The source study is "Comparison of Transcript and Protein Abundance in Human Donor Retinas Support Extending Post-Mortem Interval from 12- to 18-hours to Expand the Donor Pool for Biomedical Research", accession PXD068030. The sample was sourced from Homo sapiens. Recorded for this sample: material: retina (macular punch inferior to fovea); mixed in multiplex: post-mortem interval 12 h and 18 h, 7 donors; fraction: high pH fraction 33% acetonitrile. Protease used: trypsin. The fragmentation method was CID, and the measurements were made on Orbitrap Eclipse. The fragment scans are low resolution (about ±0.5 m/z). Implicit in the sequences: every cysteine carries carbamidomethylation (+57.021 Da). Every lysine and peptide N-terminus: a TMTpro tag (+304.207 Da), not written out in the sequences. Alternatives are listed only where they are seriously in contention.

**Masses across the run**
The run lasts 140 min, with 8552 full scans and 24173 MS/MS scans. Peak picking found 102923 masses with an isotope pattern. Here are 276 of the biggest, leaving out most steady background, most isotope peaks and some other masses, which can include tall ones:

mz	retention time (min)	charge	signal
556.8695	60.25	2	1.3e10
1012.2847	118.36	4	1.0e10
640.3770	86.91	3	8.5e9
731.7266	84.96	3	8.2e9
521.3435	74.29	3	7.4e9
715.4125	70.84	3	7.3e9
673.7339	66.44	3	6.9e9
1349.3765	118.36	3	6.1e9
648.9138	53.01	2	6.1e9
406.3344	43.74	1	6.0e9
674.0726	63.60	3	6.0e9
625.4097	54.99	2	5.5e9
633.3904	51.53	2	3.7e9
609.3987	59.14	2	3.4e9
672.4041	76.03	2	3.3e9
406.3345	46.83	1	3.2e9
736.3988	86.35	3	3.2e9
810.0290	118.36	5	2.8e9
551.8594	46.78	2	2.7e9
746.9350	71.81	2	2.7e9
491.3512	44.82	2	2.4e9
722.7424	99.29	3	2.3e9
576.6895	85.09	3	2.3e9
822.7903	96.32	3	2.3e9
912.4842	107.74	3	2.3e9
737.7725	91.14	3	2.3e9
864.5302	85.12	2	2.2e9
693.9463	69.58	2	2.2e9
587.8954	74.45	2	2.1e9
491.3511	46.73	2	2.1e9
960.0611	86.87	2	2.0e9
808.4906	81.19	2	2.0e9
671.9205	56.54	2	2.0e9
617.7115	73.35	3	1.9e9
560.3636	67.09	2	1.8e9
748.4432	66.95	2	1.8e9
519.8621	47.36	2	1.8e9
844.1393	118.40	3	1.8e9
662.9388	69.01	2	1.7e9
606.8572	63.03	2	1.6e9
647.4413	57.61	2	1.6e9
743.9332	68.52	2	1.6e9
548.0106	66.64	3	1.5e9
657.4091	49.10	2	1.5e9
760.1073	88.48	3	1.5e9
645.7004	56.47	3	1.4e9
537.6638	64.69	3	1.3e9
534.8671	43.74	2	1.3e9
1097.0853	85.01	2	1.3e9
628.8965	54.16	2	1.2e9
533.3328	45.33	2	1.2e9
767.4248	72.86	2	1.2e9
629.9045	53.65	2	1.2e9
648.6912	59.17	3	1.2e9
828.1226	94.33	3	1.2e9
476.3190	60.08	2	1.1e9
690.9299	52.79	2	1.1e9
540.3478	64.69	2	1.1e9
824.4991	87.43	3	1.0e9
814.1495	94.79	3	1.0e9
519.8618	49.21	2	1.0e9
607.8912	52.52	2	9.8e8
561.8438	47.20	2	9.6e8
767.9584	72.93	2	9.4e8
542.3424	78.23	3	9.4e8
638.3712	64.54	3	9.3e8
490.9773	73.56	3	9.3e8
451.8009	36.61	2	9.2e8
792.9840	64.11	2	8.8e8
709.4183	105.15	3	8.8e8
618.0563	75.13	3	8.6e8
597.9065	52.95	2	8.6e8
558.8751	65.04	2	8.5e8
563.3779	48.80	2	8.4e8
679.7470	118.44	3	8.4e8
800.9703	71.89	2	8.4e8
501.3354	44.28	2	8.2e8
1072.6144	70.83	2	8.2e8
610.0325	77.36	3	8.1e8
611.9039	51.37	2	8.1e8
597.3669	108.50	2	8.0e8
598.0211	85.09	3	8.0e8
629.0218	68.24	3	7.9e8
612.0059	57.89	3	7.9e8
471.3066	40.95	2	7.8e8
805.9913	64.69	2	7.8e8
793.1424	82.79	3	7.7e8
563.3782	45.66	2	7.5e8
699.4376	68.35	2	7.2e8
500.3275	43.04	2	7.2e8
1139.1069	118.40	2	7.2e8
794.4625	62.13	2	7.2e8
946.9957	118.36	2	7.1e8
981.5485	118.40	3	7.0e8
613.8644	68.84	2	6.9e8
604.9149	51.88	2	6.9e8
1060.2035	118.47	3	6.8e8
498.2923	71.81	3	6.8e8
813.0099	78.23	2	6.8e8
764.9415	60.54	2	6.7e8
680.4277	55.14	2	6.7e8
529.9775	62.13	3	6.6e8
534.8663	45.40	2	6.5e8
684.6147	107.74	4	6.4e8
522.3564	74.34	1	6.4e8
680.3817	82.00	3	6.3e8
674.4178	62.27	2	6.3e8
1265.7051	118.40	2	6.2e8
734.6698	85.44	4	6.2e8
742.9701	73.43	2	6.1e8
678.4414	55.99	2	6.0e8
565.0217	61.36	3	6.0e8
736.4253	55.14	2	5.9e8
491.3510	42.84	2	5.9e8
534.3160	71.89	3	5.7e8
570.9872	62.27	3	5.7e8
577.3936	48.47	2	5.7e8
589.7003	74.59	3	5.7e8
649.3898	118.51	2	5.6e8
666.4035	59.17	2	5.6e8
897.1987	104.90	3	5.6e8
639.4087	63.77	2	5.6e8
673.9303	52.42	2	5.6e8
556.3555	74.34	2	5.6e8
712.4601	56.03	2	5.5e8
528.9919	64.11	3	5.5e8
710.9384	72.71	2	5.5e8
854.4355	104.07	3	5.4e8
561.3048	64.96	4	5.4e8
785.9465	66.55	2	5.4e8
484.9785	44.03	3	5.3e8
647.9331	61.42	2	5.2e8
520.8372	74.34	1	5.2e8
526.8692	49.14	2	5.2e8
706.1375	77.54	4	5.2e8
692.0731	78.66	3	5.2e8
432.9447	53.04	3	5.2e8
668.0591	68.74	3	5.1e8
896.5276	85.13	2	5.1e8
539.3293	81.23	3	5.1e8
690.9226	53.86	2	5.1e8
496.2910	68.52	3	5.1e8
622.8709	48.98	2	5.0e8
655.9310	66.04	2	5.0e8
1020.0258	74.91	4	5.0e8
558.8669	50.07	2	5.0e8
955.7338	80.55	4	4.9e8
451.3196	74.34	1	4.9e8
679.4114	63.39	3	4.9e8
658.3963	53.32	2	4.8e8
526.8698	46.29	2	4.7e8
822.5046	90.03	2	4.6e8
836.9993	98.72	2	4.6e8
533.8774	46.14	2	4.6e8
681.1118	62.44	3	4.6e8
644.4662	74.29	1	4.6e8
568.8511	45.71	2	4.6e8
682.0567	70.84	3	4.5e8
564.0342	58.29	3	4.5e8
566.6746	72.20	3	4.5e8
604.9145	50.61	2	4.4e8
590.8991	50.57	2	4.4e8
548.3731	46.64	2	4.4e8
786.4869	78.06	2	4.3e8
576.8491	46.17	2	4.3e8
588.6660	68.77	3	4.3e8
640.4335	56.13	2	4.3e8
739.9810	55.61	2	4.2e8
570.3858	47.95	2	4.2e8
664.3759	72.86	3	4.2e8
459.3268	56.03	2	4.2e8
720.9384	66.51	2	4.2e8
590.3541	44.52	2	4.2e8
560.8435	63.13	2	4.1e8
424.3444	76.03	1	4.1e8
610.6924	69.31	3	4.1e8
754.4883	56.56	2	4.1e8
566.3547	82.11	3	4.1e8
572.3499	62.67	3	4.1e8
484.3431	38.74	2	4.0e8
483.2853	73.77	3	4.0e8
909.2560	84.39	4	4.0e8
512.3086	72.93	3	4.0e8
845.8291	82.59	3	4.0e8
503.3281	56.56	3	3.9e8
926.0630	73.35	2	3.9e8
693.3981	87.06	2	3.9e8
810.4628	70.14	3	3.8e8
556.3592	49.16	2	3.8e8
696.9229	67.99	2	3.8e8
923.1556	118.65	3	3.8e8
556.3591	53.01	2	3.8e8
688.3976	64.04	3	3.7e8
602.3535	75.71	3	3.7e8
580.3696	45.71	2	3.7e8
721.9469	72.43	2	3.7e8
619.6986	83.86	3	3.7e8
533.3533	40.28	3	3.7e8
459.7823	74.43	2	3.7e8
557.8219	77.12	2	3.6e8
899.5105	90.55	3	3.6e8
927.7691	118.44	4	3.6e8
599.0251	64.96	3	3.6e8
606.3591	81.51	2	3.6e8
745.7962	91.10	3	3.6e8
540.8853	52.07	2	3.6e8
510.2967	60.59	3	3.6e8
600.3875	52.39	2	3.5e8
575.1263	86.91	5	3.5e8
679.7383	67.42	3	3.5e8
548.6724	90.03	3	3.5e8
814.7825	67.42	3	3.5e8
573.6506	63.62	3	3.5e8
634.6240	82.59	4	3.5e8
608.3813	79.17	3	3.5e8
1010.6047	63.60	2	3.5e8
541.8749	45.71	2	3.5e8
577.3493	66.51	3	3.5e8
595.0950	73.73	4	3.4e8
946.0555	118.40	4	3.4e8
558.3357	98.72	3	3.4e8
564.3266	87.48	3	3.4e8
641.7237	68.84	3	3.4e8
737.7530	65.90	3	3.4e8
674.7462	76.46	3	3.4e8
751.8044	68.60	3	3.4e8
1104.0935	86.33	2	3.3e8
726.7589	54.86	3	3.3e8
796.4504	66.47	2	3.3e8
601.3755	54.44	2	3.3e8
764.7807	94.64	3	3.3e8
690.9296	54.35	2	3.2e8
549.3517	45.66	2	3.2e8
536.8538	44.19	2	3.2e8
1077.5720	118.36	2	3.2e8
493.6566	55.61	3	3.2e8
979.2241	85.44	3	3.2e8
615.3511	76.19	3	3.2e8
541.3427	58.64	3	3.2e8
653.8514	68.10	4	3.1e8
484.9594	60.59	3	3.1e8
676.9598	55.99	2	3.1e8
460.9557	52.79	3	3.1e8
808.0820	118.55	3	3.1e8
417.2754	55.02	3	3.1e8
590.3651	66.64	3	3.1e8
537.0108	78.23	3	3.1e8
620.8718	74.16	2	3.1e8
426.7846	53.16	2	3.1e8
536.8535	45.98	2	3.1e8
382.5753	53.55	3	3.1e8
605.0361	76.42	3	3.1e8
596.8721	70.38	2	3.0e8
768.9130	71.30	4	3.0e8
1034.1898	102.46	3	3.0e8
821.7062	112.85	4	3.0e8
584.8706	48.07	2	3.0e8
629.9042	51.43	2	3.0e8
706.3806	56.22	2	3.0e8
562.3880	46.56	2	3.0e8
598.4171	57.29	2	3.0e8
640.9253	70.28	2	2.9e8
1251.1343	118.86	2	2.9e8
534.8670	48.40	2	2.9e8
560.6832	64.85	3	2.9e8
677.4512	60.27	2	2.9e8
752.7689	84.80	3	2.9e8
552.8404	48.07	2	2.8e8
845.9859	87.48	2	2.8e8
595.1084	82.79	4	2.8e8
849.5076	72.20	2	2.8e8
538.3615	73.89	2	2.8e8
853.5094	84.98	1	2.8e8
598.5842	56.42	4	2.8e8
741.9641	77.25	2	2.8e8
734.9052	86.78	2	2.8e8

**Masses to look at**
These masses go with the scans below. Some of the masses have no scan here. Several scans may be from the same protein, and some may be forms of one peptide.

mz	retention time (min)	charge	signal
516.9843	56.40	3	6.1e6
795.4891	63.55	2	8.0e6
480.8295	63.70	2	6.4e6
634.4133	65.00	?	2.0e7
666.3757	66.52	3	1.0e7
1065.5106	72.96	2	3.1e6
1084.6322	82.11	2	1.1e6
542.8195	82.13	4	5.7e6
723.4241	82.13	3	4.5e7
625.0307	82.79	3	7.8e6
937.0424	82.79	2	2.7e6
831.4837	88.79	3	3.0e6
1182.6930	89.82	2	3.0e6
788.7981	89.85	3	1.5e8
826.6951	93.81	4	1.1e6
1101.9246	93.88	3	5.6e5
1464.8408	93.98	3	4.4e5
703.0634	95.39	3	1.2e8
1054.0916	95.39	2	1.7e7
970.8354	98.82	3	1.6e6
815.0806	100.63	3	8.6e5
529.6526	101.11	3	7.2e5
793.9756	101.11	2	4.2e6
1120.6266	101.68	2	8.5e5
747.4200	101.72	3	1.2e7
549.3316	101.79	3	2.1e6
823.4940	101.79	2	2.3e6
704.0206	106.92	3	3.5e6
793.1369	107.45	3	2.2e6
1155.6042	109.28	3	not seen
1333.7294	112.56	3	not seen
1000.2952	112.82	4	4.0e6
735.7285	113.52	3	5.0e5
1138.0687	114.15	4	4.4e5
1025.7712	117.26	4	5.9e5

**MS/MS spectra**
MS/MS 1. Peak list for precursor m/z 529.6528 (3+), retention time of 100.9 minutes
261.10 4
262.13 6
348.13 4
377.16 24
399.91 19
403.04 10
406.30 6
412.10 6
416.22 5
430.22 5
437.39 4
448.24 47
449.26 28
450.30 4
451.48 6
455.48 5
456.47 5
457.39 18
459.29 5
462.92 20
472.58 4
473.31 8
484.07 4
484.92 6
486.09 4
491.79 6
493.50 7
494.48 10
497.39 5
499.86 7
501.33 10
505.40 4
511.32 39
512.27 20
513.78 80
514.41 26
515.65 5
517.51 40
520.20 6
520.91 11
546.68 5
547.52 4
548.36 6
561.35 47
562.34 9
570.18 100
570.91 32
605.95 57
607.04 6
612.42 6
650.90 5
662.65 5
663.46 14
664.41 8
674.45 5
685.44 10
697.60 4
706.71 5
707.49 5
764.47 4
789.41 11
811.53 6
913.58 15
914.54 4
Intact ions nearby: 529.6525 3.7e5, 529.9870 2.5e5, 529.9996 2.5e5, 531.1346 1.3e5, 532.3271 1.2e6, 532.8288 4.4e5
Labelled peaks: 262.13 [y2 +SR], 377.16 [y3 +D], 448.24 [y4 +A], 561.35 [y5 +L], 674.45 [y6 +I], 789.41 [y7 +D], 685.44 [b4], 399.91 [b5 2+ +L], 913.58 [b6 +D], 513.78 [b7 2+ +I], 570.18 [b8 2+ +L], 605.95 [b9 2+ +A], 663.46 [b10 2+ +D], 430.22 [y4-H2O], 457.39 [b6 2+ or b2-H2O], 562.34 [y5 13C], 914.54 [b6 13C]
Potential peptides:
1) LGPLLDILADSR, near certain

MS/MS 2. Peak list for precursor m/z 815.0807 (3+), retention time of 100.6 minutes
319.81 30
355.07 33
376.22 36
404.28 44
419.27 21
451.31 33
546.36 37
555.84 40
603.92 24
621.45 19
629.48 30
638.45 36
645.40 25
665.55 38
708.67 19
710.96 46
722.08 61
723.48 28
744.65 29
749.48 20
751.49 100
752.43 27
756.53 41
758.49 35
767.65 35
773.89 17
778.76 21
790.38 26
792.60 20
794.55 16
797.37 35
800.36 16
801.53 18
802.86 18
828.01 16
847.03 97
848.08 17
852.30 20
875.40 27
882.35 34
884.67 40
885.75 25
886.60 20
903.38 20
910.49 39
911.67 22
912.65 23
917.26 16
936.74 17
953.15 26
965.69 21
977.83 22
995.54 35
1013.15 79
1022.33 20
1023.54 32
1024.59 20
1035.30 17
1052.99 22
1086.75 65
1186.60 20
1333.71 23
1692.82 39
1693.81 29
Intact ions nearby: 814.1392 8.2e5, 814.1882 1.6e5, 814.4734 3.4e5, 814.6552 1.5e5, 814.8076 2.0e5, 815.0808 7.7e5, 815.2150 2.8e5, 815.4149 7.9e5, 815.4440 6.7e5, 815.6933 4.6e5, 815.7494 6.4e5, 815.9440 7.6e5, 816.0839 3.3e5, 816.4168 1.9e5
Labelled peaks: 419.27 [y3 +FPR], 621.45 [y5 +MA], 910.49 [y7 +CE], 1023.54 [y8 +L], 1186.60 [y9 +Y], 1333.71 [y10 +F], 1692.82 [y13 +PFD], 847.03 [y13 2+], 404.28 [b1 +V], 638.45 [b3 +PH], 319.81 [b3 2+], 751.49 [b4 +I], 995.54 [b6 +PF], 555.84 [b7 2+ +D], 629.48 [b8 2+ +F], 710.96 [b9 2+ +Y], 767.65 [b10 2+ +L], 977.83 [b13 2+ +CEM], 1013.15 [b14 2+ +A], 1086.75 [b15 2+ +F], 758.49 [b10-H2O 2+], 752.43 [b4 13C], 911.67 [y7 13C], 1024.59 [y8 13C], 1693.81 [y13 13C]
Potential peptides:
1) VPHIPFDFYLCEMAFPR, near certain

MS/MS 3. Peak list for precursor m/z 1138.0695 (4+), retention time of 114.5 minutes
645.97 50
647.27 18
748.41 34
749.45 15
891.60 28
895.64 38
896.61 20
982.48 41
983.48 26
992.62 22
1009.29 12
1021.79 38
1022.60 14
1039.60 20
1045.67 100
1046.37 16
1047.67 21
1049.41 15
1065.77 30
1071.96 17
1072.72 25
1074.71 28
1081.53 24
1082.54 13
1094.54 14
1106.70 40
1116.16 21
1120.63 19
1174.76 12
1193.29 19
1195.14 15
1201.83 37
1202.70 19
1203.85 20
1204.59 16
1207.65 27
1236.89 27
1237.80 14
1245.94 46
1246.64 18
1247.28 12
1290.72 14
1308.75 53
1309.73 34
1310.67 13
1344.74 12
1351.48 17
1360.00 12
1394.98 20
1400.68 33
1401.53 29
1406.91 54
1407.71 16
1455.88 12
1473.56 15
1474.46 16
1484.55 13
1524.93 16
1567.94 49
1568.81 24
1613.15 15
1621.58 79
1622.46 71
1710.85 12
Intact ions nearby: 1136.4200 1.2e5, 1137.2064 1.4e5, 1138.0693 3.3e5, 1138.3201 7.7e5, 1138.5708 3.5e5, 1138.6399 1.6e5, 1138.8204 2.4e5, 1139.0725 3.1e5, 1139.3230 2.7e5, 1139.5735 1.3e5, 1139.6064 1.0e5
Labelled peaks: 647.27 [y6], 748.41 [y7 +T], 895.64 [y8 +F], 982.48 [y9 +S], 1081.53 [y10 +V], 1484.55 [y13 +NEC], 1021.79 [y18 2+], 1071.96 [y19 2+ +T], 1201.83 [y22 2+ +TGT], 1473.56 [y26 2+], 1621.58 [y29 2+ +PAQ], 891.60 [b5], 992.62 [b6 +T], 1106.70 [b8 +GG], 1207.65 [b9 +T], 1308.75 [b10 +T], 1204.59 [b20 2+], 1360.00 [b23 2+ +TPL], 1290.72 [b10-H2O], 1195.14 [b20-H2O 2+], 1245.94 [b21-H2O 2+], 749.45 [y7 13C], 896.61 [y8 13C], 983.48 [y9 13C], 1082.54 [y10 13C], 1309.73 [b10 13C]
Potential peptides:
1) LLCSITGGTTPAQWEDITGTTPLTFVNECVSFTTNVSAR, very likely

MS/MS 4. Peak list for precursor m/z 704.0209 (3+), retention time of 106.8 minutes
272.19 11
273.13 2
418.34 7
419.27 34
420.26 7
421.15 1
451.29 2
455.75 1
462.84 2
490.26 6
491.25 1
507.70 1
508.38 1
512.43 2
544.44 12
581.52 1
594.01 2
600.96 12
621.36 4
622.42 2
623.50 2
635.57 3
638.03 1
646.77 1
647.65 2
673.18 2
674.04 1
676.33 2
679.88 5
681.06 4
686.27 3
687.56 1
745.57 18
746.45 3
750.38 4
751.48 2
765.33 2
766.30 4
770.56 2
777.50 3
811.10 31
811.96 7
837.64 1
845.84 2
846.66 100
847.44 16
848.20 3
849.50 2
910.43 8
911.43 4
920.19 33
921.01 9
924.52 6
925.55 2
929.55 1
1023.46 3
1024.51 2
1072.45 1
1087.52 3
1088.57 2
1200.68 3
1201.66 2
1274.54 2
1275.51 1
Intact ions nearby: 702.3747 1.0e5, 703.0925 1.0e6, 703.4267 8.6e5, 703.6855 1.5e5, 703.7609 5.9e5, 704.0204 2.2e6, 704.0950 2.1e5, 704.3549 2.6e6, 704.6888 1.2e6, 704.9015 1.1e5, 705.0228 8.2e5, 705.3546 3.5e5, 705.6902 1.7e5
Against scan 2, the neutral mass is about 333.18 Da lighter. Recurring here: that scan's y3, y5, y7 and y8. Shifted by that mass, divided by the ion's charge: that scan's b4 to 418.34 (b1 here), b9 2+ to 544.44 (b6 2+ here), b10 2+ to 600.96 (b7 2+ here), b13 2+ to 811.10 (b10 2+ here), b14 2+ to 846.66 (b11 2+ here).
Labelled peaks: 272.19 [y2 +PR], 419.27 [y3 +F], 490.26 [y4 +A], 621.36 [y5 +M], 750.38 [y6 +E], 910.43 [y7 +C], 1023.46 [y8 +L], 512.43 [y8 2+], 418.34 [b1 +I], 777.50 [b4 +PFD], 924.52 [b5 +F], 1087.52 [b6 +Y], 544.44 [b6 2+], 1200.68 [b7 +L], 600.96 [b7 2+], 745.57 [b9 2+ +CE], 811.10 [b10 2+ +M], 846.66 [b11 2+ +A], 920.19 [b12 2+ +F], 420.26 [y3 13C], 491.25 [y4 13C], 622.42 [y5 13C], 751.48 [y6 13C], 911.43 [y7 13C], 925.55 [b5 13C], 1024.51 [y8 13C], 1088.57 [b6 13C], 1201.66 [b7 13C]
Potential peptides:
1) IPFDFYLCEMAFPR, near certain

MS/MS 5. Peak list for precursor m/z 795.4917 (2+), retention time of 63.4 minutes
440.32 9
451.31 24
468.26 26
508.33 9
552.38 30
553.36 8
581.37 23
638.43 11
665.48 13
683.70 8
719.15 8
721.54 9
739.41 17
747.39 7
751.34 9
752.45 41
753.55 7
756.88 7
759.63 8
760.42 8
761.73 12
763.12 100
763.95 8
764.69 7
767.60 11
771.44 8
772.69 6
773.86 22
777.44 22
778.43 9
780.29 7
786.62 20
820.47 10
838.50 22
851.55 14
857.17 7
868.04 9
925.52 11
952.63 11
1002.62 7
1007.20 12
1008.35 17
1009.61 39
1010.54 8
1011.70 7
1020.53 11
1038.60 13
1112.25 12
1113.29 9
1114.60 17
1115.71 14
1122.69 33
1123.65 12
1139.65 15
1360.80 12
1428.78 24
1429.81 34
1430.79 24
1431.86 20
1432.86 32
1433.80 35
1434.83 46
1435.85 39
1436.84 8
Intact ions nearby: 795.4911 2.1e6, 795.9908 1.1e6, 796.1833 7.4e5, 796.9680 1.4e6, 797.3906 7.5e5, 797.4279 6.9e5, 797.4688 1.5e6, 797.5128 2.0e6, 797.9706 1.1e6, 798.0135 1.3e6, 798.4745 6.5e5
Labelled peaks: 451.31 [y1 +K], 552.38 [y2 +T], 665.48 [y3 +L], 752.45 [y4 +S], 851.55 [y5 +V], 952.63 [y6 +T], 1009.61 [y7 +G], 1122.69 [y8 +L], 468.26 [b1 +Y], 581.37 [b2 +L], 638.43 [b3 +G], 739.41 [b4 +T], 838.50 [b5 +V], 925.52 [b6 +S], 1038.60 [b7 +L], 1139.65 [b8 +T], 820.47 [b5-H2O], 1020.53 [b7-H2O], 440.32 [a1], 786.62 [prec-H2O 2+], 753.55 [y4 13C], 1010.54 [y7 13C], 1123.65 [y8 13C]
Potential peptides:
1) YLGTVSLTK, near certain

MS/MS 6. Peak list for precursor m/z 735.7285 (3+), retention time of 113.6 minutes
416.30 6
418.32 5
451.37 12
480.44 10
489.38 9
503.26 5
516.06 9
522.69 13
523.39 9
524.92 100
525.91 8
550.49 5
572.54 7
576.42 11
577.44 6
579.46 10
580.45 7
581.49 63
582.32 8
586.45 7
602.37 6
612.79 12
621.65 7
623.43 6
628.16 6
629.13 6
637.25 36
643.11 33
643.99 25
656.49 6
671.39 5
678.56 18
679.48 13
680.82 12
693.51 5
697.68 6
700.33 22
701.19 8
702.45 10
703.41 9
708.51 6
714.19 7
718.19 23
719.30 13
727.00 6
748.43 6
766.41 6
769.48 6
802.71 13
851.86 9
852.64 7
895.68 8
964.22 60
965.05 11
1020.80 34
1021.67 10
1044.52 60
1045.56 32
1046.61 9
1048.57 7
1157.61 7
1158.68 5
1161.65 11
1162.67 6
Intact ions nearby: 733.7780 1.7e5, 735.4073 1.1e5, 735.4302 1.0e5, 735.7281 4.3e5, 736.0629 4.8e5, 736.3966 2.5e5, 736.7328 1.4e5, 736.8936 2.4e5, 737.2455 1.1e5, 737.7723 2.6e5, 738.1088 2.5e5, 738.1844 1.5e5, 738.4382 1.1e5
Labelled peaks: 416.30 [y3 +HLF], 503.26 [y4 +S], 602.37 [y5 +V], 1044.52 [y9], 522.69 [y9 2+], 1157.61 [y10 +L], 579.46 [y10 2+], 418.32 [b1 +I], 748.43 [b4 +SGW], 489.38 [b6 2+ +TQ], 1048.57 [b7 +A], 524.92 [b7 2+], 1161.65 [b8 +L], 581.49 [b8 2+], 802.71 [b12 2+], 851.86 [b13 2+ +V], 895.68 [b14 2+ +S], 964.22 [b15 2+ +H], 1020.80 [b16 2+ +L], 678.56 [b10-H2O 2+ or y12 2+], 1045.56 [y9 13C], 1158.68 [y10 13C], 1162.67 [b8 13C]
Potential peptides:
1) ISGWTQALPDMVVSHLF, near certain

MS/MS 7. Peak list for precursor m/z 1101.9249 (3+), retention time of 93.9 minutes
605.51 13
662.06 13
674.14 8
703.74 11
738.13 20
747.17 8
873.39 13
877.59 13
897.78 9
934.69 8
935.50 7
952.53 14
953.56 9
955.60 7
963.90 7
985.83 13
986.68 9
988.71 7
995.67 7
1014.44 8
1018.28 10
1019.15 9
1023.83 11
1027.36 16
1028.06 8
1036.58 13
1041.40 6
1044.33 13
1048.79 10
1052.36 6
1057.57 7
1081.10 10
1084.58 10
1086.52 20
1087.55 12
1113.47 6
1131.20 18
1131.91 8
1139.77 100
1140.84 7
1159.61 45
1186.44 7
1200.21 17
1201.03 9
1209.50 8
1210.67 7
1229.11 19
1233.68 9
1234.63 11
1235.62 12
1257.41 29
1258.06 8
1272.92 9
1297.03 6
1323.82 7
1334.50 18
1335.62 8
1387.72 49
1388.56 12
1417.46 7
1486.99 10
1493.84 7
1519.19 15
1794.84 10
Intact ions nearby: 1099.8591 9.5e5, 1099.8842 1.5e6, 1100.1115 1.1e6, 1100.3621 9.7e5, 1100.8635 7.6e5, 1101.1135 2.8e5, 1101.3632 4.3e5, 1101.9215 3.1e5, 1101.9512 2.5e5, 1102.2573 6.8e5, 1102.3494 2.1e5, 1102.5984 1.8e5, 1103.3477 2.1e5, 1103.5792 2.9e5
Labelled peaks: 1086.52 [y6], 1233.68 [y7 +F], 1334.50 [y8 +T], 897.78 [y12 2+], 1209.50 [b8], 605.51 [b8 2+], 662.06 [b9 2+ +L], 985.83 [b15 2+], 1493.84 [b11-NH3], 747.17 [b11-H2O 2+], 1087.55 [y6 13C], 1210.67 [b8 13C], 1335.62 [y8 13C]
Potential peptides:
1) AQLHLDQVLTSPFNTTFPLDYM[+15.9949]K, very likely

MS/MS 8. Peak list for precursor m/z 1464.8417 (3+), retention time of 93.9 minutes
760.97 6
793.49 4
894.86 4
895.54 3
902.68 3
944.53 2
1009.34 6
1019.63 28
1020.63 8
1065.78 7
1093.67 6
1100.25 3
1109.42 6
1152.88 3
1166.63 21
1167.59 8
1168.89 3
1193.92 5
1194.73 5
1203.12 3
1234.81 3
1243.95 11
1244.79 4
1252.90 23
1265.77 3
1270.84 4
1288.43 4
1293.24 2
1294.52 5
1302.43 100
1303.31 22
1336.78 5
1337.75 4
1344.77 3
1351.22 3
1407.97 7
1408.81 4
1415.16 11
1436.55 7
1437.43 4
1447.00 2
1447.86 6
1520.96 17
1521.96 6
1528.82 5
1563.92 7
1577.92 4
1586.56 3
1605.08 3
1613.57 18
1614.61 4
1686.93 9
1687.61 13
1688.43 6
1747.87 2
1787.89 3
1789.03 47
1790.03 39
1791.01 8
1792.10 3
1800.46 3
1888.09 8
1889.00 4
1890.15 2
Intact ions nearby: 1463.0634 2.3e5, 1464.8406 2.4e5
Labelled peaks: 793.49 [y5], 1019.63 [y7 +PE], 1166.63 [y8 +F], 1265.77 [y9 +V], 1336.78 [y10 +A], 1789.03 [y14], 1888.09 [y15 +V], 944.53 [y15 2+], 1436.55 [y26 2+], 1093.67 [b4], 1520.96 [b8], 760.97 [b8 2+], 1577.92 [b9 +G], 902.68 [b11 2+ +PE], 1203.12 [b18 2+], 1252.90 [b19 2+ +V], 1302.43 [b20 2+ +V], 1415.16 [b22 2+ +PQ], 1613.57 [b26 2+], 1686.93 [b27 2+ +F], 1447.86 [y11-NH3], 1243.95 [b19-H2O 2+], 1020.63 [y7 13C], 1167.59 [y8 13C], 1337.75 [y10 13C], 1521.96 [b8 13C], 1790.03 [y14 13C], 1889.00 [y15 13C]
Potential peptides:
1) IKQDSNLIGPEGGVLSSTVVPQVQAVFPEGALTK as its M+1 isotope, near certain

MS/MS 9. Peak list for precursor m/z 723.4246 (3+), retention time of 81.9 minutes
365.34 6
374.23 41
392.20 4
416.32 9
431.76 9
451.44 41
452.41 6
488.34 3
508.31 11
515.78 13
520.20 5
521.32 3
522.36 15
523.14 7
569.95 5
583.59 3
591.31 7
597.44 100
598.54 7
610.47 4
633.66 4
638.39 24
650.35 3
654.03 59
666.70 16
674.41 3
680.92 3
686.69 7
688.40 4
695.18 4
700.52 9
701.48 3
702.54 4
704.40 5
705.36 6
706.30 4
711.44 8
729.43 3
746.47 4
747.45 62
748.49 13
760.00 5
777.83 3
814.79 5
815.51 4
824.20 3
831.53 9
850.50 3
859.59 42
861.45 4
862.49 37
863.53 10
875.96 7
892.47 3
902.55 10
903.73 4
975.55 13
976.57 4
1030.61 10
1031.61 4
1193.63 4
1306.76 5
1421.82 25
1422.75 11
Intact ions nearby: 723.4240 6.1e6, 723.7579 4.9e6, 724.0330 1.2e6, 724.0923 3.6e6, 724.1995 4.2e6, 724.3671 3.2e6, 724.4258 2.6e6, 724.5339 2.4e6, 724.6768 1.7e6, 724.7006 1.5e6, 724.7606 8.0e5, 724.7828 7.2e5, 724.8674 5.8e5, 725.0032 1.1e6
Labelled peaks: 451.44 [y1 +K], 522.36 [y2 +A], 650.35 [y3 +Q], 747.45 [y4 +P], 374.23 [y4 2+], 862.49 [y5 +D], 431.76 [y5 2+], 975.55 [y6 +L], 488.34 [y6 2+], 569.95 [y7 2+ +Y], 831.53 [b5], 416.32 [b5 2+], 902.55 [b6 +A], 1030.61 [b7 +Q], 515.78 [b7 2+], 1193.63 [b8 +Y], 597.44 [b8 2+], 1306.76 [b9 +L], 654.03 [b9 2+], 1421.82 [b10 +D], 711.44 [b10 2+], 760.00 [b11 2+ +P], 859.59 [b13 2+ +QA], 729.43 [y4-H2O], 700.52 [b4-H2O], 702.54 [b10-H2O 2+], 850.50 [b13-H2O 2+], 452.41 [y1 13C], 748.49 [y4 13C], 863.53 [y5 13C], 903.73 [b6 13C], 976.57 [y6 13C], 1031.61 [b7 13C], 1422.75 [b10 13C]
Potential peptides:
1) AQTILAQYLDPQAK, near certain

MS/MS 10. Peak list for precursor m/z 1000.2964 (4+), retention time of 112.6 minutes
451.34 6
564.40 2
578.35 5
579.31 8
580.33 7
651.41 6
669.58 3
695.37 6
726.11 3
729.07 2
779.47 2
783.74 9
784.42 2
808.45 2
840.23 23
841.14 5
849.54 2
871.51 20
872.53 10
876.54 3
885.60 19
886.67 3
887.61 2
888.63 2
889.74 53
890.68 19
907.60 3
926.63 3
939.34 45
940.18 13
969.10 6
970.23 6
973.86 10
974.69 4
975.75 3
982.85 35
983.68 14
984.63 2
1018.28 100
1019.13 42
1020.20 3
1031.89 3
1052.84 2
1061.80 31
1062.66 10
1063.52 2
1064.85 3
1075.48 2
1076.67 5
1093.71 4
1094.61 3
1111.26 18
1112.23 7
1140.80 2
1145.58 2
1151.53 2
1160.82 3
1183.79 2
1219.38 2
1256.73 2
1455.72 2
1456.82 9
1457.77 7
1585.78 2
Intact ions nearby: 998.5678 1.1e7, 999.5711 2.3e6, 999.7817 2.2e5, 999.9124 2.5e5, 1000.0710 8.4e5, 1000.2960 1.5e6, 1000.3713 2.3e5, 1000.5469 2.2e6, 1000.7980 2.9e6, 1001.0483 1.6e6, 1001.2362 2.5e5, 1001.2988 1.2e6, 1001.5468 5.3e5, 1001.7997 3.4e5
Labelled peaks: 451.34 [y1 +K], 651.41 [y3 +AE], 779.47 [y4 +Q], 926.63 [y5 +F], 1456.82 [y10], 885.60 [y13 2+ +PTD], 1018.28 [y16 2+ +PPA], 1061.80 [y17 2+ +S], 1111.26 [y18 2+ +V], 1160.82 [y19 2+ +V], 578.35 [b2 +LC], 871.51 [b5 +PPV], 783.74 [b12 2+], 840.23 [b13 2+ +L], 889.74 [b14 2+ +V], 939.34 [b15 2+ +V], 982.85 [b16 2+ +S], 973.86 [b16-H2O 2+], 872.53 [b5 13C], 1457.77 [y10 13C]
Potential peptides:
1) LCPPVPGQALLDLVVSPPAPTDPSFAQFQAEK, very likely

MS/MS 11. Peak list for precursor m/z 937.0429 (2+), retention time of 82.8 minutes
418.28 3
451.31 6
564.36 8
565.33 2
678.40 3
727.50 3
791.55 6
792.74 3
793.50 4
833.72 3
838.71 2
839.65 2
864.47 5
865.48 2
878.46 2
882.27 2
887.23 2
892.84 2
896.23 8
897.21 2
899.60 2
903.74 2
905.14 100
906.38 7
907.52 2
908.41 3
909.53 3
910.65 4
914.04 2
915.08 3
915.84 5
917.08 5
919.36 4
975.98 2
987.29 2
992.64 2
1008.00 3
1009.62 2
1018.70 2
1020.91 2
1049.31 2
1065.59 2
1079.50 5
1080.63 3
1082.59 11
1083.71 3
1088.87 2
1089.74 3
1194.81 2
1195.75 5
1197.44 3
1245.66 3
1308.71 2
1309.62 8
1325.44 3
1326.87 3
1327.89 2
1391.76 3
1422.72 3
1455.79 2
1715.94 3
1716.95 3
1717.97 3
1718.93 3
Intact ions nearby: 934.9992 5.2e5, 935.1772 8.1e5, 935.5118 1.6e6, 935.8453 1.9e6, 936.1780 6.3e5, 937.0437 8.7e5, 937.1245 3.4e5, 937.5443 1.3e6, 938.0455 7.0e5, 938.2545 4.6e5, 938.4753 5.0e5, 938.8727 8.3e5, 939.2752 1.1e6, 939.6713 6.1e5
Labelled peaks: 451.31 [y1 +K], 564.36 [y2 +L], 793.50 [y4 +ND], 864.47 [y5 +A], 1082.59 [y7 +SM], 1195.75 [y8 +I], 1308.71 [y9 +L], 1455.79 [y10 +M[+15.9949]], 418.28 [b1 +L], 565.33 [b2 +M[+15.9949]], 678.40 [b3 +L], 791.55 [b4 +I], 878.46 [b5 +S], 1009.62 [b6 +M], 1080.63 [b7 +A], 1309.62 [b9 +ND], 1422.72 [b10 +L], 1065.59 [y7-NH3], 792.74 [b4 13C], 865.48 [y5 13C], 1083.71 [y7 13C]
Potential peptides:
1) LM[+15.9949]LISMANDLK, near certain

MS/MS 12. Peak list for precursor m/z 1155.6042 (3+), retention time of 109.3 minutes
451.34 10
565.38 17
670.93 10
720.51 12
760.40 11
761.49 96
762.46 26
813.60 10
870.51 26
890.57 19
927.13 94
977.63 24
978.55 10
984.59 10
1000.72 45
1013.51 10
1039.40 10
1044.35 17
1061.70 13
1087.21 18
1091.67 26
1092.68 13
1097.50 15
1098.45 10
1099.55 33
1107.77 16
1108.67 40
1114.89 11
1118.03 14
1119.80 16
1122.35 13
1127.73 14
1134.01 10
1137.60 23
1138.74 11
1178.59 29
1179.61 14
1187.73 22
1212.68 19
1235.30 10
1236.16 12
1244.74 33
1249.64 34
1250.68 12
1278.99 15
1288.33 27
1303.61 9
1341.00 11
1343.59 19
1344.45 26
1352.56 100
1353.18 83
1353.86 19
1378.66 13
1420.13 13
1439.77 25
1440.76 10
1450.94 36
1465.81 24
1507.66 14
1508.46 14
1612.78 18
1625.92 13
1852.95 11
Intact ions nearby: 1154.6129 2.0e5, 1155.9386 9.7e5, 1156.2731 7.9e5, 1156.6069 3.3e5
Labelled peaks: 451.34 [y1 +K], 565.38 [y2 +N], 761.49 [y4 +PV], 890.57 [y5 +E], 977.63 [y6 +S], 1091.67 [y7 +N], 1178.59 [y8 +S], 1249.64 [y9 +A], 1378.66 [y10 +E], 1465.81 [y11 +S], 1612.78 [y12 +F], 1013.51 [y15 2+ +WNI], 984.59 [b6], 1212.68 [b8 +LD], 670.93 [b9 2+ +Q], 1439.77 [b10 +V], 720.51 [b10 2+], 1625.92 [b11 +W], 813.60 [b11 2+], 870.51 [b12 2+ +N], 1852.95 [b13 +I], 927.13 [b13 2+], 1000.72 [b14 2+ +F], 1044.35 [b15 2+ +S], 1108.67 [b16 2+ +E], 1187.73 [b18 2+ +AS], 1244.74 [b19 2+ +N], 1288.33 [b20 2+ +S], 1352.56 [b21 2+ +E], 1450.94 [b23 2+ +PV], 1507.66 [b24 2+ +N], 1099.55 [b16-H2O 2+], 762.46 [y4 13C], 978.55 [y6 13C], 1092.68 [y7 13C], 1179.61 [y8 13C], 1250.68 [y9 13C], 1440.76 [b10 13C]
Potential peptides:
1) VHNESILDQVWNIFSEASNSEPVNK, near certain

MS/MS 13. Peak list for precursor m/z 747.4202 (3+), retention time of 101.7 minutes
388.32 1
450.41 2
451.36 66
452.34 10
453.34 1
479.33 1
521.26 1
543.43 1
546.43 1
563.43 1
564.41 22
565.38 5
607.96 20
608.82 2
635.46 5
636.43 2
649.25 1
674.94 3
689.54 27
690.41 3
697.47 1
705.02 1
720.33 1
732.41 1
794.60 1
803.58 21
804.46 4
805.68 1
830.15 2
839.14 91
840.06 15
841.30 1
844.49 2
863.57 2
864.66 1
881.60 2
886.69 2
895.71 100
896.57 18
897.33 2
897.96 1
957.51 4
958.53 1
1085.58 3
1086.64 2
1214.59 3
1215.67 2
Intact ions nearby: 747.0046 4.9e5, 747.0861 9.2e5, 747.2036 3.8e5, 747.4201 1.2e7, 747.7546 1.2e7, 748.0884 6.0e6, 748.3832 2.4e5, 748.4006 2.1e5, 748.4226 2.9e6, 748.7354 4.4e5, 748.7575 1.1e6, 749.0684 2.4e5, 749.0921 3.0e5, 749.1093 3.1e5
Labelled peaks: 451.36 [y1 +K], 564.41 [y2 +I], 635.46 [y3 +A], 957.51 [b5], 1085.58 [b6 +Q], 1214.59 [b7 +E], 607.96 [b7 2+], 689.54 [b8 2+ +Y], 803.58 [b10 2+ +LD], 839.14 [b11 2+ +A], 895.71 [b12 2+ +I], 452.34 [y1 13C], 565.38 [y2 13C], 636.43 [y3 13C], 958.53 [b5 13C], 1086.64 [b6 13C], 1215.67 [b7 13C]
Potential peptides:
1) TYQFLQEYLDAIK, near certain

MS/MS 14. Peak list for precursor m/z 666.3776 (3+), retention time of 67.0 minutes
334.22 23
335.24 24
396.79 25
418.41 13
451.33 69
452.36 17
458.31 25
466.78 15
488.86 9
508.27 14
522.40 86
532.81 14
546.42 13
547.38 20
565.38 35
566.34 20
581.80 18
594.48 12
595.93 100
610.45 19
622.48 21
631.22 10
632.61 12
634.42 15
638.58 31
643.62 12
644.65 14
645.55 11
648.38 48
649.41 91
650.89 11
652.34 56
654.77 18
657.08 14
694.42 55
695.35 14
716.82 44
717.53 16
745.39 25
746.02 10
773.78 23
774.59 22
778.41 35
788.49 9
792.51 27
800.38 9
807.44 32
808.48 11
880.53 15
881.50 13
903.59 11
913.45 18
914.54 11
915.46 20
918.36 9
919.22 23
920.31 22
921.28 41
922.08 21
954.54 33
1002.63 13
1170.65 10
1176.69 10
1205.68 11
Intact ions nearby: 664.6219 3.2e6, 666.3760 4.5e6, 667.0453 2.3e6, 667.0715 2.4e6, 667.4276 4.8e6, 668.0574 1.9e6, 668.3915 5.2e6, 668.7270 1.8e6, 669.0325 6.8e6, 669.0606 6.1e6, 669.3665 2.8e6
Labelled peaks: 451.33 [y1 +K], 565.38 [y2 +N], 694.42 [y3 +E], 807.44 [y4 +I], 954.54 [y5 +F], 610.45 [y7 2+ +HQ], 778.41 [b4], 915.46 [b5 +H], 458.31 [b5 2+], 522.40 [b6 2+ +Q], 595.93 [b7 2+ +F], 652.34 [b8 2+ +I], 716.82 [b9 2+ +E], 547.38 [y2-H2O], 452.36 [y1 13C], 695.35 [y3 13C], 808.48 [y4 13C]
Potential peptides:
1) SCLLHQFIENK, very likely

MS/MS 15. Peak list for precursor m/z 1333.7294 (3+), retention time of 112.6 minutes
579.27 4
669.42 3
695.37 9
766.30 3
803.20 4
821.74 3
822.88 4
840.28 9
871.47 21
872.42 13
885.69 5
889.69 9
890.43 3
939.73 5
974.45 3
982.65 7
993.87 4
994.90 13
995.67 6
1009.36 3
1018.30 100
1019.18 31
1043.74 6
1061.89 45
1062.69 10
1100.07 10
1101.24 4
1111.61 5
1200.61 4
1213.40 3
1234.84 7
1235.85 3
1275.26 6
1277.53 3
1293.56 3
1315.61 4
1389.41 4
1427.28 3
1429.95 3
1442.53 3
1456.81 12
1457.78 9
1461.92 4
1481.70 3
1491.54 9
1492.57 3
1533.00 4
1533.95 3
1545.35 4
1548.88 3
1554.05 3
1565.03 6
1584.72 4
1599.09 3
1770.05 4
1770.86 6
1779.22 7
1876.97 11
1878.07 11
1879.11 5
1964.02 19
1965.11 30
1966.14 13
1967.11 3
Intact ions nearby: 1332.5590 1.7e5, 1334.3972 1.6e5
Labelled peaks: 1456.81 [y10], 1018.30 [y16 2+], 1061.89 [y17 2+ +S], 871.47 [b5], 840.28 [b13 2+], 889.69 [b14 2+ +V], 1876.97 [b15 +V], 1964.02 [b16 +S], 982.65 [b16 2+], 1548.88 [b12-NH3], 872.42 [b5 13C], 1457.78 [y10 13C], 1878.07 [b15 13C]
Potential peptides:
1) LCPPVPGQALLDLVVSPPAPTDPSFAQFQAEK as its M+1 isotope, toss-up
2) LCPPVPGQALLDLVVSPPAPTDPSFAQFQ[+0.9840]AEK, long shot
3) LCPPVPGQALLDLVVSPPAPTDPSFAQ[+0.9840]FQAEK, long shot

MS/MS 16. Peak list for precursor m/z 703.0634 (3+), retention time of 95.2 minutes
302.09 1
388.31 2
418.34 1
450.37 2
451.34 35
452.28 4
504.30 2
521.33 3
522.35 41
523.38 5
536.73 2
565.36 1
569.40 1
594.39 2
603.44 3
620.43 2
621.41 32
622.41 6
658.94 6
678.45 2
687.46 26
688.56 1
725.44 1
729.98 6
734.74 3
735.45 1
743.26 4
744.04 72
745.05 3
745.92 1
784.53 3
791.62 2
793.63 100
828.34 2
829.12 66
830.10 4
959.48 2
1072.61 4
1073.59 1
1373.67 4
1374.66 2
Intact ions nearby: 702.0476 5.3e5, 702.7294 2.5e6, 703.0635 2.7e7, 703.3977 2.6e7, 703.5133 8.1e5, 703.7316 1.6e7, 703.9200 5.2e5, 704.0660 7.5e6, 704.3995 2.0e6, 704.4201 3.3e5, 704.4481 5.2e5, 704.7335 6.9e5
Labelled peaks: 451.34 [y1 +K], 522.35 [y2 +A], 621.41 [y3 +V], 791.62 [y5 +GI], 418.34 [b1 +L], 565.36 [b2 +F], 725.44 [b3 +C], 959.48 [b5 +SF], 1072.61 [b6 +L], 536.73 [b6 2+], 658.94 [b8 2+ +DE], 1373.67 [b9 +G], 687.46 [b9 2+], 744.04 [b10 2+ +I], 793.63 [b11 2+ +V], 829.12 [b12 2+ +A], 504.30 [y2-H2O], 603.44 [y3-H2O], 452.28 [y1 13C], 523.38 [y2 13C], 622.41 [y3 13C], 1073.59 [b6 13C], 1374.66 [b9 13C]
Potential peptides:
1) LFCSFLDEGIVAK, near certain

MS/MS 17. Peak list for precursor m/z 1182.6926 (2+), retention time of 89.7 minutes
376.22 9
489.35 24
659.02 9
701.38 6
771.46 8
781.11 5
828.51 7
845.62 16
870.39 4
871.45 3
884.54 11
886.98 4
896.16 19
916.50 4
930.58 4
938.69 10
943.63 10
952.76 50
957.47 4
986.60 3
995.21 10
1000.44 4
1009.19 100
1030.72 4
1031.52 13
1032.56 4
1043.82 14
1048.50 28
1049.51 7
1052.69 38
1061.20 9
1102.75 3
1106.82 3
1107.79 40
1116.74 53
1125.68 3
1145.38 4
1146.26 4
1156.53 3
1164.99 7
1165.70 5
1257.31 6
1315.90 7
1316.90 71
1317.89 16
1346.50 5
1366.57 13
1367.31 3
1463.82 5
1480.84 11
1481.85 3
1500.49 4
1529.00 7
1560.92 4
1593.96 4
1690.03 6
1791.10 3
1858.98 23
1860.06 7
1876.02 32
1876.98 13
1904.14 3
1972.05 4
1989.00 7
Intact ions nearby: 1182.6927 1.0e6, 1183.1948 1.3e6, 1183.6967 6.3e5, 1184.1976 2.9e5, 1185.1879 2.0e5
Labelled peaks: 1048.50 [y9], 1480.84 [y10 +K], 1593.96 [y11 +L], 1876.02 [y14 +PGQ], 938.69 [y14 2+], 1989.00 [y15 +L], 995.21 [y15 2+], 376.22 [b1 +A], 489.35 [b2 +L], 771.46 [b5 +PGQ], 884.54 [b6 +L], 1316.90 [b7 +K], 1560.92 [b9 +PF], 781.11 [b9 2+], 1690.03 [b10 +E], 845.62 [b10 2+], 1791.10 [b11 +T], 896.16 [b11 2+], 1904.14 [b12 +L], 952.76 [b12 2+], 1009.19 [b13 2+ +L], 1052.69 [b14 2+ +S], 1116.74 [b15 2+ +Q], 1031.52 [y9-NH3], 1463.82 [y10-NH3], 1858.98 [y14-NH3], 1972.05 [y15-NH3], 943.63 [b12-H2O 2+], 1043.82 [b14-H2O 2+], 1107.79 [b15-H2O 2+], 1032.56 [y9-NH3 13C], 1049.51 [y9 13C], 1317.89 [b7 13C], 1481.85 [y10 13C], 1860.06 [y14-NH3 13C], 1876.98 [y14 13C]
Potential peptides:
1) ALPGQLKPFETLLSQN, near certain

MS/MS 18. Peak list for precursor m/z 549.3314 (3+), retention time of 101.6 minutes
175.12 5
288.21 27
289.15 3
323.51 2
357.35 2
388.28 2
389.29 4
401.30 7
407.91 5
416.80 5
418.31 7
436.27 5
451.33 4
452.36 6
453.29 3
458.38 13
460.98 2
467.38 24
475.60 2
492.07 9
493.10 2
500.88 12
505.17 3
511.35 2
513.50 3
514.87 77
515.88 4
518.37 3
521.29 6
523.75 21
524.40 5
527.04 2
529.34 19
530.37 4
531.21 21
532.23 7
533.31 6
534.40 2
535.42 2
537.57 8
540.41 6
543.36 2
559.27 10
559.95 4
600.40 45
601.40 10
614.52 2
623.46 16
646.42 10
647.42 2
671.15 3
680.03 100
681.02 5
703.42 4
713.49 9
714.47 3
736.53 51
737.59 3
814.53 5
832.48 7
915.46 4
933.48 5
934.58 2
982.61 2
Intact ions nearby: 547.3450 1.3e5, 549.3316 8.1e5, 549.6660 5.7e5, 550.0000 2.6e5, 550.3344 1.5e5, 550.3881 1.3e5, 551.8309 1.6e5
Labelled peaks: 175.12 [y1 +R], 288.21 [y2 +I], 401.30 [y3 +L], 529.34 [y4 +Q], 600.40 [y5 +A], 713.49 [y6 +L], 357.35 [y6 2+], 814.53 [y7 +T], 407.91 [y7 2+], 500.88 [y9 2+ +GE], 646.42 [b3 +DLL], 703.42 [b4 +G], 832.48 [b5 +E], 933.48 [b6 +T], 467.38 [b6 2+], 523.75 [b7 2+ +L], 559.27 [b8 2+ +A], 623.46 [b9 2+ +Q], 680.03 [b10 2+ +L], 736.53 [b11 2+ +I], 511.35 [y4-H2O], 982.61 [y9-H2O], 458.38 [b6-H2O 2+], 514.87 [b7-H2O 2+], 530.37 [y4 13C], 601.40 [y5 13C], 647.42 [b3 13C], 714.47 [y6 13C], 934.58 [b6 13C]
Potential peptides:
1) DLLGETLAQLIR, near certain

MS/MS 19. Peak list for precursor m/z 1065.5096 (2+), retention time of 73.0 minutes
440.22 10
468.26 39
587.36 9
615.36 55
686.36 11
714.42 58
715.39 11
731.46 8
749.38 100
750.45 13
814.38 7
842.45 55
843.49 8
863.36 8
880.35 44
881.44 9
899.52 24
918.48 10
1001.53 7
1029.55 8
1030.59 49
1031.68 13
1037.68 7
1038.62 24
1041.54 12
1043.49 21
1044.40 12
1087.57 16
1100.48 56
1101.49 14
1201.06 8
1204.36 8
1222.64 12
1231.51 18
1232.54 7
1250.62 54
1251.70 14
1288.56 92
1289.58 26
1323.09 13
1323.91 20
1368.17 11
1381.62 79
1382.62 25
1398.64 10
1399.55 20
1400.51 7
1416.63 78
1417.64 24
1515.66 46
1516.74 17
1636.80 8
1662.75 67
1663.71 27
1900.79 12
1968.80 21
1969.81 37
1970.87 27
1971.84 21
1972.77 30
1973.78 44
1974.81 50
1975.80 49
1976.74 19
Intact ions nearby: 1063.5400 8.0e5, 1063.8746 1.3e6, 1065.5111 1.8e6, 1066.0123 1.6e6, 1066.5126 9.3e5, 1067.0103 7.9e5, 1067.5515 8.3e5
Labelled peaks: 749.38 [y7], 880.35 [y8 +M], 1043.49 [y9 +Y], 1100.48 [y10 +G], 1231.51 [y11 +M], 1288.56 [y12 +G], 1416.63 [y13 +Q], 1515.66 [y14 +V], 1662.75 [y15 +F], 468.26 [b1 +Y], 615.36 [b2 +F], 714.42 [b3 +V], 842.45 [b4 +Q], 899.52 [b5 +G], 1030.59 [b6 +M], 1087.57 [b7 +G], 1250.62 [b8 +Y], 1381.62 [b9 +M], 1636.80 [b12 +PSA], 863.36 [y8-NH3], 1398.64 [y13-H2O], 1399.55 [y13-NH3], 440.22 [a1], 587.36 [a2], 686.36 [a3], 814.38 [a4], 1222.64 [a8], 715.39 [b3 13C], 750.45 [y7 13C], 843.49 [b4 13C], 1031.68 [b6 13C], 1044.40 [y9 13C], 1101.49 [y10 13C], 1251.70 [b8 13C], 1289.58 [y12 13C], 1382.62 [b9 13C], 1400.51 [y13-NH3 13C], 1417.64 [y13 13C], 1516.74 [y14 13C], 1663.71 [y15 13C]
Potential peptides:
1) YFVQGMGYMPSASMTR, near certain

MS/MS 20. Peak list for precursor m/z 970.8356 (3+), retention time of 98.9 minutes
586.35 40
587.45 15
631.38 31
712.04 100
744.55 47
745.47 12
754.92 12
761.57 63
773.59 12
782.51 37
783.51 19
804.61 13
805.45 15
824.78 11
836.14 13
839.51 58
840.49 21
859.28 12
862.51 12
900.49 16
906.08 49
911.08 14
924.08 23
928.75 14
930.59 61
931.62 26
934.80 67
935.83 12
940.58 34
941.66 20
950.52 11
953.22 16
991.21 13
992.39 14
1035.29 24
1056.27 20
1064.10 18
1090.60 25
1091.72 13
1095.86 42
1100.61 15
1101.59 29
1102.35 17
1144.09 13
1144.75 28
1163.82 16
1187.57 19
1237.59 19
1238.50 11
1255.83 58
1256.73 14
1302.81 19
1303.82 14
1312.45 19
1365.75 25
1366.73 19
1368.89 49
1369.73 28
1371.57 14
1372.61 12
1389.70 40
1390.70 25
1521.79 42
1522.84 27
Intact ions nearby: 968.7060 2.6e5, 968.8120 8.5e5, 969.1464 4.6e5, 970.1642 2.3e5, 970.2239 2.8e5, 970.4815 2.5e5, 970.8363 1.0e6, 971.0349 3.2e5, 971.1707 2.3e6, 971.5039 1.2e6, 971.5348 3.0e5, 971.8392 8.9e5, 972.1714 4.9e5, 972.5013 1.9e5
Labelled peaks: 586.35 [y5], 782.51 [y7 +PV], 839.51 [y8 +G], 940.58 [y9 +T], 1100.61 [y10 +C], 1187.57 [y11 +S], 1302.81 [y12 +D], 1389.70 [y13 +S], 773.59 [y15 2+ +GV], 911.08 [y17 2+ +FQ], 991.21 [y18 2+ +C], 631.38 [b4], 744.55 [b5 +L], 930.59 [b6 +W], 1090.60 [b7 +C], 1365.75 [b9 +FQ], 712.04 [b10 2+ +G], 1521.79 [b11 +V], 761.57 [b11 2+], 862.51 [b13 2+ +SD], 906.08 [b14 2+ +S], 1255.83 [b21 2+], 1312.45 [b22 2+ +L], 1368.89 [b23 2+ +I], 1056.27 [b17-H2O 2+], 587.45 [y5 13C], 745.47 [b5 13C], 783.51 [y7 13C], 840.49 [y8 13C], 931.62 [b6 13C], 941.66 [y9 13C], 1091.72 [b7 13C], 1303.82 [y12 13C], 1366.73 [b9 13C], 1390.70 [y13 13C], 1522.84 [b11 13C]
Potential peptides:
1) GGLVLWCFQGVSDSCTGPVNALIR, near certain

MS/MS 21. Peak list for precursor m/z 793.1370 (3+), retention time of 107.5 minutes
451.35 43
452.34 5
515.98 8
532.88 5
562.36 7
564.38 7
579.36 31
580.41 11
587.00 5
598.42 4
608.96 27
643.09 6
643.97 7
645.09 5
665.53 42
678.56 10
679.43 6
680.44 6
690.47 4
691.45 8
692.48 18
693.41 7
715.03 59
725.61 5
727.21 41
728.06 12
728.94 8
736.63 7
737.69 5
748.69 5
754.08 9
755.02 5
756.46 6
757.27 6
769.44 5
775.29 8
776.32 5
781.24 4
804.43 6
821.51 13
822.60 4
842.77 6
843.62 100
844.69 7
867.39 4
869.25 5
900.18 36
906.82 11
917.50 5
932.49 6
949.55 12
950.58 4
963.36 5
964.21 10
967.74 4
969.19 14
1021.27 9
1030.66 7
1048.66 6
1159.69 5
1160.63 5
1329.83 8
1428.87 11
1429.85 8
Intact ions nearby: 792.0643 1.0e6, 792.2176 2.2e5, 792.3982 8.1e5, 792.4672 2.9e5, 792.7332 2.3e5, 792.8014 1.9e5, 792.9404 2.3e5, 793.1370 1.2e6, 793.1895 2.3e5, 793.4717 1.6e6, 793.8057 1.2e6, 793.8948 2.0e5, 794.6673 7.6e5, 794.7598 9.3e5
Labelled peaks: 451.35 [y1 +K], 579.36 [y2 +Q], 692.48 [y3 +L], 821.51 [y4 +E], 949.55 [y5 +Q], 1048.66 [y6 +V], 804.43 [b5], 917.50 [b6 +L], 1159.69 [b8 +LE], 608.96 [b9 2+ +G], 1329.83 [b10 +L], 665.53 [b10 2+], 1428.87 [b11 +V], 715.03 [b11 2+], 843.62 [b13 2+ +QE], 900.18 [b14 2+ +L], 964.21 [b15 2+ +Q], 562.36 [y2-NH3], 515.98 [b7 2+ or y6-H2O 2+], 452.34 [y1 13C], 693.41 [y3 13C], 822.60 [y4 13C], 950.58 [y5 13C], 1160.63 [b8 13C], 1429.85 [b11 13C]
Potential peptides:
1) AQATQLLEGLVQELQK, near certain

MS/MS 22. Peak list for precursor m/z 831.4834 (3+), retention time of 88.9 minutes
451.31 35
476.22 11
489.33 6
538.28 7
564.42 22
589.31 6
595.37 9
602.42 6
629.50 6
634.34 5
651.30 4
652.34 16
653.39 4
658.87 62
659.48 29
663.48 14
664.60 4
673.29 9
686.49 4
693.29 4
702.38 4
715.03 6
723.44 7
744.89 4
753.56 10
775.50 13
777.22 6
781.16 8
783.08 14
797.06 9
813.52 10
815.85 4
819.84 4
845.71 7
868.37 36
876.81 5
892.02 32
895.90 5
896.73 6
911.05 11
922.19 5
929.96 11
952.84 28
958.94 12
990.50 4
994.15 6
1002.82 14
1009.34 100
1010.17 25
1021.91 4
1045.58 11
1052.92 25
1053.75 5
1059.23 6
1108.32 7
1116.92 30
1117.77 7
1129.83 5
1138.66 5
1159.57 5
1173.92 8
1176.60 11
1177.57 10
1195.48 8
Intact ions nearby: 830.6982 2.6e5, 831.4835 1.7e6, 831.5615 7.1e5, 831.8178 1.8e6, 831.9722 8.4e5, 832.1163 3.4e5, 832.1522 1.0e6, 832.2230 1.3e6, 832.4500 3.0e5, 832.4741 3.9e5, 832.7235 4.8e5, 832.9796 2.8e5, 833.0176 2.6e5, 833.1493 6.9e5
Compared with scan 17, this peptide measures about 128.06 Da heavier. Shared peaks include that scan's b2, b9 2+, b10 2+, b12 2+, b13 2+, b14 2+ and b15 2+. Moved by the same mass, divided by the ion's charge: scan 17's y9 to 1176.60 (y10 here), y14 2+ to 1002.82 (y15 2+ here), y15 2+ to 1059.23 (y16 2+ here).
Labelled peaks: 476.22 [y4], 589.31 [y5 +L], 702.38 [y6 +L], 1176.60 [y10], 1002.82 [y15 2+], 1059.23 [y16 2+ +L], 489.33 [b2 +AL], 658.87 [b7 2+], 781.16 [b9 2+ +PF], 845.71 [b10 2+ +E], 952.84 [b12 2+ +TL], 1009.34 [b13 2+ +L], 1052.92 [b14 2+ +S], 1116.92 [b15 2+ +Q], 1173.92 [b16 2+ +N], 753.56 [b5-H2O], 1177.57 [y10 13C]
Potential peptides:
1) ALPGQLKPFETLLSQNQ, near certain

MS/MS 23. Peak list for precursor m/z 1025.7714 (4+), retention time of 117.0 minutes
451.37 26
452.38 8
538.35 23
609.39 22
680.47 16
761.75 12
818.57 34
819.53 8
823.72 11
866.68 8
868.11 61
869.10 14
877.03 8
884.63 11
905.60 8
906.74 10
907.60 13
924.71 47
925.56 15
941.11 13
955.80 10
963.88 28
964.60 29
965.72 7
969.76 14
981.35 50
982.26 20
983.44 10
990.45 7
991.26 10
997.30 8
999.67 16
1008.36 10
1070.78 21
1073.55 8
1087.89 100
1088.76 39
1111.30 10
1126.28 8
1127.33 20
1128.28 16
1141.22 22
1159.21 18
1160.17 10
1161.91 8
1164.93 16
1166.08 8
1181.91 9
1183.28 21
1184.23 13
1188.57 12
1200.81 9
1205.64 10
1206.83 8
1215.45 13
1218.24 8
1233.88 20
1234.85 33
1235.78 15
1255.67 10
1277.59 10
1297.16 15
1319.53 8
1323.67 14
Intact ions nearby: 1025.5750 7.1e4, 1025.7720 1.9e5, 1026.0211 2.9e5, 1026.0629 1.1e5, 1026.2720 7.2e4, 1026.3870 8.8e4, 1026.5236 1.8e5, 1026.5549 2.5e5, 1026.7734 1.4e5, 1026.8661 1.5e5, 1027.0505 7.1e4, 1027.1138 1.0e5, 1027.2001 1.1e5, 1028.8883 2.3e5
Labelled peaks: 451.37 [y1 +K], 538.35 [y2 +S], 609.39 [y3 +A], 680.47 [y4 +A], 1070.78 [y16 2+], 1127.33 [y17 2+ +I], 818.57 [b12 2+], 868.11 [b13 2+ +V], 924.71 [b14 2+ +L], 1087.89 [b17 2+ +INV], 1073.55 [b7-NH3], 981.35 [b15 2+ or y6]
Potential peptides:
1) FALNNPEM[+15.9949]VEGLVLINVNPCAEGWMDWAASK, very likely

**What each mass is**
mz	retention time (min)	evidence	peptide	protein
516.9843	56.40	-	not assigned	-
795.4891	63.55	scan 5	YLGTVSLTK	DHRS7
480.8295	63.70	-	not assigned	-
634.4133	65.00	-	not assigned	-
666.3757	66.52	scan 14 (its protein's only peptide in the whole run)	SCLLHQFIENK	RAB4B (rests on one peptide)
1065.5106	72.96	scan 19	YFVQGMGYMPSASMTR	NDRG1
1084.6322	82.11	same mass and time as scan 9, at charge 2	AQTILAQYLDPQAK	GRK1
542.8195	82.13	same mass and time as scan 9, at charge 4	AQTILAQYLDPQAK	GRK1
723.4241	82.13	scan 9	AQTILAQYLDPQAK	GRK1
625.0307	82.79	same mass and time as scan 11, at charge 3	LM[+15.9949]LISMANDLK	DHRS7
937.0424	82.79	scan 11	LM[+15.9949]LISMANDLK	DHRS7
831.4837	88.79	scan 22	ALPGQLKPFETLLSQNQ	GSTP1
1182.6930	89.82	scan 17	ALPGQLKPFETLLSQN	GSTP1
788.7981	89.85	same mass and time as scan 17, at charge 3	ALPGQLKPFETLLSQN	GSTP1
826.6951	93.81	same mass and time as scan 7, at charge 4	AQLHLDQVLTSPFNTTFPLDYM[+15.9949]K	ANK2
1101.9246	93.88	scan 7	AQLHLDQVLTSPFNTTFPLDYM[+15.9949]K	ANK2
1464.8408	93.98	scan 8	IKQDSNLIGPEGGVLSSTVVPQVQAVFPEGALTK as its M+1 isotope	ANK2
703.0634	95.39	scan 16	LFCSFLDEGIVAK	GRK1
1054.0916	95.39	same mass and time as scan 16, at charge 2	LFCSFLDEGIVAK	GRK1
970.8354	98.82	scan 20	GGLVLWCFQGVSDSCTGPVNALIR	SRPRA
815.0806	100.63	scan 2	VPHIPFDFYLCEMAFPR	ILF2
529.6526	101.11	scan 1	LGPLLDILADSR	MOGS
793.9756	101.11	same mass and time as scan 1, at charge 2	LGPLLDILADSR	MOGS
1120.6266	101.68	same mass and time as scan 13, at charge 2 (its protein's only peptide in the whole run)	TYQFLQEYLDAIK	SERPINB4 (rests on one peptide)
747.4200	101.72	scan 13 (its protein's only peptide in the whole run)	TYQFLQEYLDAIK	SERPINB4 (rests on one peptide)
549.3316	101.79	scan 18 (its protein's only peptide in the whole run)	DLLGETLAQLIR	GGT5 (rests on one peptide)
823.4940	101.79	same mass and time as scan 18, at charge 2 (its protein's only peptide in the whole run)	DLLGETLAQLIR	GGT5 (rests on one peptide)
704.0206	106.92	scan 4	IPFDFYLCEMAFPR	ILF2
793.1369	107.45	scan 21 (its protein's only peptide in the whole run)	AQATQLLEGLVQELQK	STAT5A (rests on one peptide)
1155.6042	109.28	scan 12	VHNESILDQVWNIFSEASNSEPVNK	LYAR
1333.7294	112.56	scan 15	LCPPVPGQALLDLVVSPPAPTDPSFAQFQAEK as its M+1 isotope (only a guess)	GPT, if the peptide is right
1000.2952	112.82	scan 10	LCPPVPGQALLDLVVSPPAPTDPSFAQFQAEK	GPT
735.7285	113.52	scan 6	ISGWTQALPDMVVSHLF	NDRG1
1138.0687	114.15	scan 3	LLCSITGGTTPAQWEDITGTTPLTFVNECVSFTTNVSAR	ANK2
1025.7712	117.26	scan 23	FALNNPEM[+15.9949]VEGLVLINVNPCAEGWMDWAASK	NDRG1

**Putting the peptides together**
- Scans 2 and 4: 2 peptides of Interleukin enhancer-binding factor 2 (ILF2, Q12905). These scans cover residues 27-43 of its 390 residues.
- Scans 3, 7 and 8: 3 peptides of Ankyrin-2 (ANK2, Q01484). These scans cover residues 1157-1190, 1260-1298 and 2162-2184 of its 3957 residues.
- Scans 5 and 11: 2 peptides of Dehydrogenase/reductase SDR family member 7 (DHRS7, Q9Y394). These scans cover residues 163-171 and 272-282 of its 339 residues.
- Scans 6, 19 and 23: 3 peptides of Protein NDRG1 (NDRG1, Q92597). These scans cover residues 149-196 and 307-322 of its 394 residues.
- Scans 9 and 16: 2 peptides of Rhodopsin kinase GRK1 (GRK1, Q15835). These scans cover residues 107-133 of its 563 residues.
- Scans 17 and 22: 2 peptides of Glutathione S-transferase P (GSTP1, P09211). These scans cover residues 122-138 of its 210 residues.